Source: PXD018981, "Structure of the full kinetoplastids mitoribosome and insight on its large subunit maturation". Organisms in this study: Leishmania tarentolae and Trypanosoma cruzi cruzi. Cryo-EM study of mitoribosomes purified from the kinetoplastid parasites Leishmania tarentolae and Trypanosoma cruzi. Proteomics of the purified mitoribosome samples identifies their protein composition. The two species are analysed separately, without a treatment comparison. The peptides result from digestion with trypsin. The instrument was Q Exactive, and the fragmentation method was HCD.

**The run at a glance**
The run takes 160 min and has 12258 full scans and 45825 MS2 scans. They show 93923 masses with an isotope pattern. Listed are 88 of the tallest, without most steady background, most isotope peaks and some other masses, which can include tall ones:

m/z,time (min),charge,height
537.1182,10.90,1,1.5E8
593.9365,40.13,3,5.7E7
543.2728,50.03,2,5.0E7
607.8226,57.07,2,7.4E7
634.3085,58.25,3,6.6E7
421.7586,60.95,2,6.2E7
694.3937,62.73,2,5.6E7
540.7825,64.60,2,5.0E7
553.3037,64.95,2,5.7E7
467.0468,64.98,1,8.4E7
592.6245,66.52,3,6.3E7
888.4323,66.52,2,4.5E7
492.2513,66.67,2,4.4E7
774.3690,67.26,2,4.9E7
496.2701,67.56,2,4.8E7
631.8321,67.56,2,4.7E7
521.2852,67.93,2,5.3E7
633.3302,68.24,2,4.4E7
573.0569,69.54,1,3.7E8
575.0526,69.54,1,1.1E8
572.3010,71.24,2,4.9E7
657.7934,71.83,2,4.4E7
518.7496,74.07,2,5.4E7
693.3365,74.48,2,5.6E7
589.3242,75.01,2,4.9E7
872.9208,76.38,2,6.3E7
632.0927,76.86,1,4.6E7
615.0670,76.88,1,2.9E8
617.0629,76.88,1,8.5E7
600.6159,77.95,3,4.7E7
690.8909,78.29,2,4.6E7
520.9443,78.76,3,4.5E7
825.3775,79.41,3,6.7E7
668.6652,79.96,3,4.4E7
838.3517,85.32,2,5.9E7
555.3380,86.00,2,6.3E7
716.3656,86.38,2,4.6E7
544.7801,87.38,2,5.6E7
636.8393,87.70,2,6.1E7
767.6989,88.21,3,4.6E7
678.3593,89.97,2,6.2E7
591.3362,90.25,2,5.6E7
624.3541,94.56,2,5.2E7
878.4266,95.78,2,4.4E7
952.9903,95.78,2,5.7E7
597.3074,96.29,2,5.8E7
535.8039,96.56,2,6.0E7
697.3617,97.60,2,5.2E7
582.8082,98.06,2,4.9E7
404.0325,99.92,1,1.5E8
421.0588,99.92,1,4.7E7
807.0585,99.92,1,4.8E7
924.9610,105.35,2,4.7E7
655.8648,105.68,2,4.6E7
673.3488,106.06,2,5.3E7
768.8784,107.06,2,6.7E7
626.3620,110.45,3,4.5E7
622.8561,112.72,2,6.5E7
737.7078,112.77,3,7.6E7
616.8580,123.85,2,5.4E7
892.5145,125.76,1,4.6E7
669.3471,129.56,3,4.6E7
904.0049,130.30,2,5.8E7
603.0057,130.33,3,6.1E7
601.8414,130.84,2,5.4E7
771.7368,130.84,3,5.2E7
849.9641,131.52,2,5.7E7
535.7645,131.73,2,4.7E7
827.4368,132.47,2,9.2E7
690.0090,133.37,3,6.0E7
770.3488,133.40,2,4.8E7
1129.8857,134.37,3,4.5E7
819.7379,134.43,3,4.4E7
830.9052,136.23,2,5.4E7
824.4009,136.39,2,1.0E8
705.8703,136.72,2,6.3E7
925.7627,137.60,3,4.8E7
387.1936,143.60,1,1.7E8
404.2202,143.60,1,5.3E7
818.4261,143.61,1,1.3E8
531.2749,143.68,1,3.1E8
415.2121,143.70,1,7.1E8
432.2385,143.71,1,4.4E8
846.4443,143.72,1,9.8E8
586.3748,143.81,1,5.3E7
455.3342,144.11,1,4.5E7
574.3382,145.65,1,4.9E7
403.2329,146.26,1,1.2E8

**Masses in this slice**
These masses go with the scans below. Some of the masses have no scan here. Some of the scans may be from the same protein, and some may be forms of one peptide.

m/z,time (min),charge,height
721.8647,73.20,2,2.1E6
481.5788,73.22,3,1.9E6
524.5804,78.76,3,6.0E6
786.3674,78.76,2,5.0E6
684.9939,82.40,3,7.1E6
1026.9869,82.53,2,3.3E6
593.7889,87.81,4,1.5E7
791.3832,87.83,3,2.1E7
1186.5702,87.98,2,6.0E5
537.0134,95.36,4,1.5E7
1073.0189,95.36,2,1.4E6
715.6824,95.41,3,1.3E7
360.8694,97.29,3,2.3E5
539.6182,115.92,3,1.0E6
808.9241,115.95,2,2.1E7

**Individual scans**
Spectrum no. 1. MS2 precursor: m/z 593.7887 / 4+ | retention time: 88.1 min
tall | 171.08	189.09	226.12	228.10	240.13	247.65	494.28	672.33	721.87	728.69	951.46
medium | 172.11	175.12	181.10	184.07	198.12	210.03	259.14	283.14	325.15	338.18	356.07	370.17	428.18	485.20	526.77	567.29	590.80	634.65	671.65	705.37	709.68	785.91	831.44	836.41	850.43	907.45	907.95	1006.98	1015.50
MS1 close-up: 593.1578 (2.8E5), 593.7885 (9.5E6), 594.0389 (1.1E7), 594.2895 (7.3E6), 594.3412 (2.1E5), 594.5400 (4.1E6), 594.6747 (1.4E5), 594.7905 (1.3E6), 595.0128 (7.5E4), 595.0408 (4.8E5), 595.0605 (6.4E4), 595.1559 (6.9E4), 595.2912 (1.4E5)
Peptide candidates:
1. TSGPQSDEKVYQQAMLDRYR	99%
Source protein: Uncharacterized protein (LtaPh_2719700, A0A640KKQ5)
Peak annotations: 171.08 is b2-H2O | 175.12 is y1 | 189.09 is b2 | 198.12 is int(PQ-CO) | 226.12 is int(PQ) | 228.10 is b3-H2O | 247.65 is y3(2+) | 283.14 is int(GPQ) | 325.15 is b4-H2O | 338.18 is y2 | 370.17 is int(SGPQ) | 428.18 is int(PQSD) | 494.28 is y3 | 526.77 is y8(2+) | 567.29 is y13(3+) | 590.80 is y9(2+) | 634.65 is y15(3+) | 672.33 is y10(2+) | 705.37 is y5-NH3 | 709.68 is y17(3+) | 721.87 is y11(2+) | 728.69 is y18(3+) | 785.91 is y12(2+) | 836.41 is y6-NH3 | 850.43 is y13(2+) | 907.45 is y7-NH3 | 907.95 is y14(2+) | 951.46 is y15(2+) | 1006.98 is y16-NH3(2+) | 1015.50 is y16(2+)

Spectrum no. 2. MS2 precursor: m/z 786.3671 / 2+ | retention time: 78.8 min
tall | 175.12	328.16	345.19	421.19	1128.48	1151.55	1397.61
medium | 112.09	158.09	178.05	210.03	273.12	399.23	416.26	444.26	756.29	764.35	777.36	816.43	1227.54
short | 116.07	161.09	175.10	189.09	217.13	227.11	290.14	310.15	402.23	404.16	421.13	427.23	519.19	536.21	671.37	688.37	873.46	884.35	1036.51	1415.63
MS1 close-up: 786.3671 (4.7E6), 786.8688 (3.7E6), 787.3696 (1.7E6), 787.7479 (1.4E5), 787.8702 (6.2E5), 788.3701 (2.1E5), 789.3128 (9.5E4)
Peptide candidates:
1. TSRVPFQGYDMDR	99%
Source protein: Uncharacterized protein (LtaPh_2719700, A0A640KKQ5)
Peak annotations: 112.09 is Imm-R-NH3 | 158.09 is y1-NH3 | 161.09 is a2 | 175.12 is y1 | 189.09 is b2 | 273.12 is y2-NH3 | 290.14 is y2 | 328.16 is b3-NH3 | 345.19 is b3 | 404.16 is y3-NH3 | 416.26 is a4 | 421.19 is y3 | 427.23 is b4-NH3 | 444.26 is b4 | 519.19 is y4-NH3 | 536.21 is y4 | 688.37 is b6 | 756.29 is y6 | 777.36 is p-H2O(2+) | 816.43 is b7 | 873.46 is b8 | 884.35 is y7 | 1036.51 is b9 | 1128.48 is y9 | 1151.55 is b10 | 1227.54 is y10 | 1397.61 is b12

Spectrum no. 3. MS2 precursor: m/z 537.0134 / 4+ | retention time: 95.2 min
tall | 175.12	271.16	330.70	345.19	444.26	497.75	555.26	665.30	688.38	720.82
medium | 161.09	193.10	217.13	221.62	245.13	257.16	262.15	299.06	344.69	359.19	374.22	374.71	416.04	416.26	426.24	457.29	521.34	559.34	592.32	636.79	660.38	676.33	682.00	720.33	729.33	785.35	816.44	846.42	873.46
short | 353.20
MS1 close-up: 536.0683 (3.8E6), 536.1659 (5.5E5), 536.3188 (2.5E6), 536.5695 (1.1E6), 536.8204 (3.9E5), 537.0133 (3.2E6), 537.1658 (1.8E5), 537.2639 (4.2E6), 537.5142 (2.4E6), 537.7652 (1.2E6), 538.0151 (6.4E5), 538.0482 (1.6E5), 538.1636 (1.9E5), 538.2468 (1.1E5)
Compared with scan 2, this peptide measures about 573.30 Da heavier. Shared peaks include scan 2's b3, b4, b6, b7, b8 and y1.
Peptide candidates:
1. TSRVPFQGYDMDRFAAQR	99%
Source protein: Uncharacterized protein (LtaPh_2719700, A0A640KKQ5)
Peak annotations: 161.09 is a2 | 175.12 is y1 | 217.13 is int(PF-CO) | 245.13 is int(PF) | 262.15 is b5-H2O(2+) | 271.16 is b5(2+) | 344.69 is b6(2+) | 345.19 is b3 | 374.22 is y3 | 374.71 is y6(2+) | 416.26 is a4 | 426.24 is b4-H2O | 444.26 is b4 | 497.75 is y8(2+) | 555.26 is y9(2+) | 592.32 is y5 | 636.79 is y10(2+) | 660.38 is a6 | 665.30 is y11(2+) | 682.00 is y17(3+) | 688.38 is b6 | 720.33 is y12-H2O(2+) | 720.82 is y12-NH3(2+) | 729.33 is y12(2+) | 816.44 is b7 | 846.42 is y7-NH3 | 873.46 is b8

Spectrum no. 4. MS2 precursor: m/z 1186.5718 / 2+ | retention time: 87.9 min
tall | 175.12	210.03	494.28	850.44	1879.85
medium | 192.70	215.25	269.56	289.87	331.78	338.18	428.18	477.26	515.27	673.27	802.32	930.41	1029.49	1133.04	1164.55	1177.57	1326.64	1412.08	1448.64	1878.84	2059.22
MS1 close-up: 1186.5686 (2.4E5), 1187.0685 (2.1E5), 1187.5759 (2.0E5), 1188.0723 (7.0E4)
Same neutral mass as scan 1, at another charge and at about the same time. Recurring here: that scan's y1, y2, y3 and y13(2+).
Peptide candidates:
1. TSGPQSDEKVYQQAMLDRYR	90%
Source protein: Uncharacterized protein (LtaPh_2719700, A0A640KKQ5)
Peak annotations: 175.12 is y1 | 338.18 is y2 | 428.18 is int(PQSD) | 477.26 is y3-NH3 | 494.28 is y3 | 673.27 is b7 | 802.32 is b8 | 850.44 is y13(2+) | 930.41 is b9 | 1029.49 is b10 | 1177.57 is p-H2O(2+) | 1326.64 is y10-NH3 | 1448.64 is b13 | 1878.84 is b17 | 1879.85 is b17+i

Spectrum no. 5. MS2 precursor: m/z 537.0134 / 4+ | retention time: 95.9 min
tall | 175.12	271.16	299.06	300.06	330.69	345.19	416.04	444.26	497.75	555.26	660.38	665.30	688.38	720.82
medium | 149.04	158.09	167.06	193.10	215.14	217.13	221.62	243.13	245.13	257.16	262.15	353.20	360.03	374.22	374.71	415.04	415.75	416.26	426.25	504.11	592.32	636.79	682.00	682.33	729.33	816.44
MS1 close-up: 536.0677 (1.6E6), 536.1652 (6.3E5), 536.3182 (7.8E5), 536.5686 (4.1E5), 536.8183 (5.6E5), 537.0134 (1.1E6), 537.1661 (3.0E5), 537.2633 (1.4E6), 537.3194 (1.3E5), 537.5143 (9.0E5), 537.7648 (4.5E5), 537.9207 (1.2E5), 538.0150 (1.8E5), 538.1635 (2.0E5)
Same precursor as scan 3. Shared peaks include that scan's y5, y6(2+), y8(2+), y9(2+), y10(2+), y11(2+), y12(2+) and y17(3+).
Peptide candidates:
1. TSRVPFQGYDMDRFAAQR	99%
Source protein: Uncharacterized protein (LtaPh_2719700, A0A640KKQ5)
Peak annotations: 158.09 is y1-NH3 | 175.12 is y1 | 217.13 is int(PF-CO) | 245.13 is int(PF) | 262.15 is b5-H2O(2+) | 271.16 is b5(2+) | 345.19 is b3 | 374.22 is y3 | 374.71 is y6(2+) | 416.26 is a4 | 426.25 is b4-H2O | 444.26 is b4 | 497.75 is y8(2+) | 555.26 is y9(2+) | 592.32 is y5 | 636.79 is y10(2+) | 660.38 is a6 | 665.30 is y11(2+) | 682.00 is y17(3+) | 682.33 is y17(3+)+i | 688.38 is b6 | 720.82 is y12-NH3(2+) | 729.33 is y12(2+) | 816.44 is b7

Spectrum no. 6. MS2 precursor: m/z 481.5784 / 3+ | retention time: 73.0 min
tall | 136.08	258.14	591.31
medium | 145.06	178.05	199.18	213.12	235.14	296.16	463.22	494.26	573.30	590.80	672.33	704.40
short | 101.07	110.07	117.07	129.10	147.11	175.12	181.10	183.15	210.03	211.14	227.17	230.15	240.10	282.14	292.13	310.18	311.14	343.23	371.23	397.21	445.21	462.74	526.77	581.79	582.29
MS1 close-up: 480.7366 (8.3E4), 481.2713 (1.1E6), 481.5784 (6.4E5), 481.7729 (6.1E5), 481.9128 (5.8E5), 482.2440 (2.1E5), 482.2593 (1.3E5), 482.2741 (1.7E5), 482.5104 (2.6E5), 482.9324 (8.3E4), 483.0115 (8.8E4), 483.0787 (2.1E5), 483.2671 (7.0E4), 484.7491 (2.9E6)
Compared with scan 1, this peptide measures about 929.41 Da lighter. Recurring here: that scan's y1, y8(2+), y9(2+) and y10(2+).
Peptide candidates:
1. VYQQAMLDRYR	99%
Source protein: Uncharacterized protein (LtaPh_2719700, A0A640KKQ5)
Peak annotations: 101.07 is Imm-Q | 136.08 is Imm-Y | 175.12 is y1 | 235.14 is a2 | 462.74 is y7(2+) | 526.77 is y8(2+) | 581.79 is y9-H2O(2+) | 582.29 is y9-NH3(2+) | 590.80 is y9(2+) | 672.33 is y10(2+)
Probably mixed in: SGLLPPSYK/2 at m/z 481.27, with 145.06 is b2 | 147.11 is y1 | 258.14 is b3 | 310.18 is y2 | 371.23 is b4 | 397.21 is y3 | 494.26 is y4 | 591.31 is y5 | 704.40 is y6

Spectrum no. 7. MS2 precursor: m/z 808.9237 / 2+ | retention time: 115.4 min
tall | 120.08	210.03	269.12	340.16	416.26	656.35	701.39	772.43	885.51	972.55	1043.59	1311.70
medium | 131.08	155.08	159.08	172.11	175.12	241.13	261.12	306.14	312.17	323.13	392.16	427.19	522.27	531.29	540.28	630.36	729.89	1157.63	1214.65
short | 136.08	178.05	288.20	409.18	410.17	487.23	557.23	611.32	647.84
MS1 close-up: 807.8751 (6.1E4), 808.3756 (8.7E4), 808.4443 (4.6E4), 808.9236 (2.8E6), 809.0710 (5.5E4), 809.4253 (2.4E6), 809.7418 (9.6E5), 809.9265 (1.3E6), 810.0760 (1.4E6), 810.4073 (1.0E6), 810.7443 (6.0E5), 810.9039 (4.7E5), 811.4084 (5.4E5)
Peptide candidates:
1. SAFPGNASLAAVDQLR	99%
Source protein: Uncharacterized protein (LtaPh_2719700, A0A640KKQ5)
Peak annotations: 120.08 is Imm-F | 131.08 is a2 | 155.08 is int(PG) | 159.08 is b2 | 175.12 is y1 | 269.12 is int(PGN) | 288.20 is y2 | 306.14 is b3 | 340.16 is int(PGNA) | 416.26 is y3 | 427.19 is int(PGNAS) | 531.29 is y4 | 540.28 is int(PGNASL) | 557.23 is b6-NH3 | 630.36 is y5 | 647.84 is y13-NH3(2+) | 656.35 is y13(2+) | 701.39 is y6 | 729.89 is y14(2+) | 772.43 is y7 | 885.51 is y8 | 972.55 is y9 | 1043.59 is y10 | 1157.63 is y11 | 1214.65 is y12 | 1311.70 is y13

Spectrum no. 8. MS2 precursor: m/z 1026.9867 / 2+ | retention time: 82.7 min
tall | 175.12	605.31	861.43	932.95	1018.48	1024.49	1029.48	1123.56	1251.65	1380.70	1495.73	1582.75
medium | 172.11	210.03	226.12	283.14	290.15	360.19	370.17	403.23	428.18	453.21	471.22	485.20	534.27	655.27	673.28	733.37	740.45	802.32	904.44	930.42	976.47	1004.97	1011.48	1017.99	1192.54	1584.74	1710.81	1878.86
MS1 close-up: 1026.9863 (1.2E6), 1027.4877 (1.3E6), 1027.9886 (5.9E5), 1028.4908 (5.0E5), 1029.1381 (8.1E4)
Compared with scan 4, this peptide measures about 319.17 Da lighter. Recurring here: scan 4's b7, b8, b9, b10, b17 and y1.
Peptide candidates:
1. TSGPQSDEKVYQQAMLDR	99%
Source protein: Uncharacterized protein (LtaPh_2719700, A0A640KKQ5)
Peak annotations: 175.12 is y1 | 226.12 is int(PQ) | 283.14 is int(GPQ) | 290.15 is y2 | 370.17 is int(SGPQ) | 403.23 is y3 | 428.18 is int(PQSD) | 453.21 is b5-H2O | 471.22 is b5 | 534.27 is y4 | 605.31 is y5 | 655.27 is b7-H2O | 673.28 is b7 | 733.37 is y6 | 802.32 is b8 | 861.43 is y7 | 904.44 is y15(2+) | 930.42 is b9 | 932.95 is y16(2+) | 976.47 is y17(2+) | 1011.48 is b10-H2O | 1017.99 is p-H2O(2+) | 1018.48 is p-NH3(2+) | 1024.49 is y8 | 1029.48 is b10 | 1123.56 is y9 | 1192.54 is b11 | 1251.65 is y10 | 1380.70 is y11 | 1495.73 is y12 | 1582.75 is y13 | 1710.81 is y14 | 1878.86 is b17

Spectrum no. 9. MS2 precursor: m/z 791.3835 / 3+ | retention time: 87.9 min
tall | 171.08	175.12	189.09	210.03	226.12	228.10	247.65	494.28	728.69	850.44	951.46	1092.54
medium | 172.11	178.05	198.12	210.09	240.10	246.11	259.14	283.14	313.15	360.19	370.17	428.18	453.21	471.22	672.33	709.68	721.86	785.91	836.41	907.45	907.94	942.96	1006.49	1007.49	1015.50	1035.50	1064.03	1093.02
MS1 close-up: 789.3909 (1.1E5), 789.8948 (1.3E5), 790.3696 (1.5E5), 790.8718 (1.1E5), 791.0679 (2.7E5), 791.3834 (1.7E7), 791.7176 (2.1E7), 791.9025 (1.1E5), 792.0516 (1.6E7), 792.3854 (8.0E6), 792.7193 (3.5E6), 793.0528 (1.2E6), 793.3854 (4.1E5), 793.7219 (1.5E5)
Same neutral mass as scan 4, at another charge and at about the same time. Recurring here: scan 4's y1, y3 and y13(2+).
Peptide candidates:
1. TSGPQSDEKVYQQAMLDRYR	99%
Source protein: Uncharacterized protein (LtaPh_2719700, A0A640KKQ5)
Peak annotations: 171.08 is b2-H2O | 175.12 is y1 | 189.09 is b2 | 198.12 is int(PQ-CO) | 226.12 is int(PQ) | 228.10 is b3-H2O | 246.11 is b3 | 247.65 is y3(2+) | 283.14 is int(GPQ) | 313.15 is int(PQS) | 370.17 is int(SGPQ) | 428.18 is int(PQSD) | 453.21 is b5-H2O | 471.22 is b5 | 494.28 is y3 | 672.33 is y10(2+) | 709.68 is y17(3+) | 721.86 is y11(2+) | 728.69 is y18(3+) | 785.91 is y12(2+) | 836.41 is y6-NH3 | 850.44 is y13(2+) | 907.45 is y7-NH3 | 907.94 is y14(2+) | 942.96 is y15-NH3(2+) | 951.46 is y15(2+) | 1006.49 is y16-H2O(2+) | 1015.50 is y16(2+) | 1035.50 is y8-NH3 | 1064.03 is y17(2+) | 1092.54 is y18(2+)

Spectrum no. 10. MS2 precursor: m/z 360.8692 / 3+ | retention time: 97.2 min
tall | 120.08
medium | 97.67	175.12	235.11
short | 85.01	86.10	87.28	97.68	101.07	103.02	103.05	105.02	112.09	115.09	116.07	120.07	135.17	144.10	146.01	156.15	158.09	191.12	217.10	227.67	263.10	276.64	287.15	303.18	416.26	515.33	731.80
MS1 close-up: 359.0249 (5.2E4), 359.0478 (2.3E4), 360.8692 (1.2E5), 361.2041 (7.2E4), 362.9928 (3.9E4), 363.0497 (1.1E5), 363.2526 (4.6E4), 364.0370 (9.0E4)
Peptide candidates:
1. FDFRVLQR	75%
2. anything else	25%
Source protein: Uncharacterized protein (LtaPh_2719700, A0A640KKQ5), if the peptide is right
Peak annotations: 86.10 is Imm-L/I | 101.07 is Imm-Q | 112.09 is Imm-R-NH3 | 120.08 is Imm-F | 158.09 is y1-NH3 | 175.12 is y1 | 235.11 is a2 | 263.10 is b2 | 303.18 is y2 | 416.26 is y3 | 515.33 is y4

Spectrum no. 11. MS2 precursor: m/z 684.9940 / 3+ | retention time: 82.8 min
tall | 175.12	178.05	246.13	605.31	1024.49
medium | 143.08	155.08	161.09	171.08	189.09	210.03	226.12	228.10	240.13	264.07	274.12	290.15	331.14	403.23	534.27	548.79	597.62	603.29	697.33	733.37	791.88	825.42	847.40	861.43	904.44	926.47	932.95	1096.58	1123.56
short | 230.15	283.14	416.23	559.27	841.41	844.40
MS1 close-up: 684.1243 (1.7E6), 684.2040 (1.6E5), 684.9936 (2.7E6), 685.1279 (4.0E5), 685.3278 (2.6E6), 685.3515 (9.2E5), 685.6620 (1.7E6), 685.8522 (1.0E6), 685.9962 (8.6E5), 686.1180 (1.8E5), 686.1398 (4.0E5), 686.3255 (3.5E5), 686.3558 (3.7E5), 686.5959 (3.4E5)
The same neutral mass as scan 8, in a different charge state and at about the same time. The peaks in common include that scan's y4, y5, y6, y7, y8, y9, y15(2+) and y16(2+).
Peptide candidates:
1. TSGPQSDEKVYQQAMLDR	99%
Source protein: Uncharacterized protein (LtaPh_2719700, A0A640KKQ5)
Peak annotations: 155.08 is int(GP) | 161.09 is a2 | 171.08 is b2-H2O | 175.12 is y1 | 189.09 is b2 | 226.12 is int(PQ) | 228.10 is b3-H2O | 283.14 is int(GPQ) | 290.15 is y2 | 331.14 is int(QAM) | 403.23 is y3 | 534.27 is y4 | 603.29 is y15(3+) | 605.31 is y5 | 733.37 is y6 | 791.88 is y13(2+) | 844.40 is y7-NH3 | 847.40 is y14-NH3(2+) | 861.43 is y7 | 904.44 is y15(2+) | 932.95 is y16(2+) | 1024.49 is y8 | 1123.56 is y9

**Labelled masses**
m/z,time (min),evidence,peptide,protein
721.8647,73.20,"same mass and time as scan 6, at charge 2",VYQQAMLDRYR,Uncharacterized protein (A0A640KKQ5)
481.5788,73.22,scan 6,VYQQAMLDRYR,Uncharacterized protein (A0A640KKQ5)
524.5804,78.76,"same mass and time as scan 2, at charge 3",TSRVPFQGYDMDR,Uncharacterized protein (A0A640KKQ5)
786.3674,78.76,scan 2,TSRVPFQGYDMDR,Uncharacterized protein (A0A640KKQ5)
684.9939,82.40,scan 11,TSGPQSDEKVYQQAMLDR,Uncharacterized protein (A0A640KKQ5)
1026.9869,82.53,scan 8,TSGPQSDEKVYQQAMLDR,Uncharacterized protein (A0A640KKQ5)
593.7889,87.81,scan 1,TSGPQSDEKVYQQAMLDRYR,Uncharacterized protein (A0A640KKQ5)
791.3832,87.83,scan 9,TSGPQSDEKVYQQAMLDRYR,Uncharacterized protein (A0A640KKQ5)
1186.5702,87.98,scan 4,TSGPQSDEKVYQQAMLDRYR,Uncharacterized protein (A0A640KKQ5)
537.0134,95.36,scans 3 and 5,TSRVPFQGYDMDRFAAQR,Uncharacterized protein (A0A640KKQ5)
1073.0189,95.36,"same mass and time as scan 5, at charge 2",TSRVPFQGYDMDRFAAQR,Uncharacterized protein (A0A640KKQ5)
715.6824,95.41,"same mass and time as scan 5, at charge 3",TSRVPFQGYDMDRFAAQR,Uncharacterized protein (A0A640KKQ5)
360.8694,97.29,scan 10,FDFRVLQR (uncertain),"Uncharacterized protein (A0A640KKQ5), if the peptide is right"
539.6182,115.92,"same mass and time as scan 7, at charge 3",SAFPGNASLAAVDQLR,Uncharacterized protein (A0A640KKQ5)
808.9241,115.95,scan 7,SAFPGNASLAAVDQLR,Uncharacterized protein (A0A640KKQ5)

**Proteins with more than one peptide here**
- Scans 1, 2, 3, 4, 5, 6, 7, 8, 9 and 11: 6 peptides of Uncharacterized protein (LtaPh_2719700, A0A640KKQ5). These scans cover residues 218-253 and 322-339 of its 1249 residues. Scan 10 may belong here too.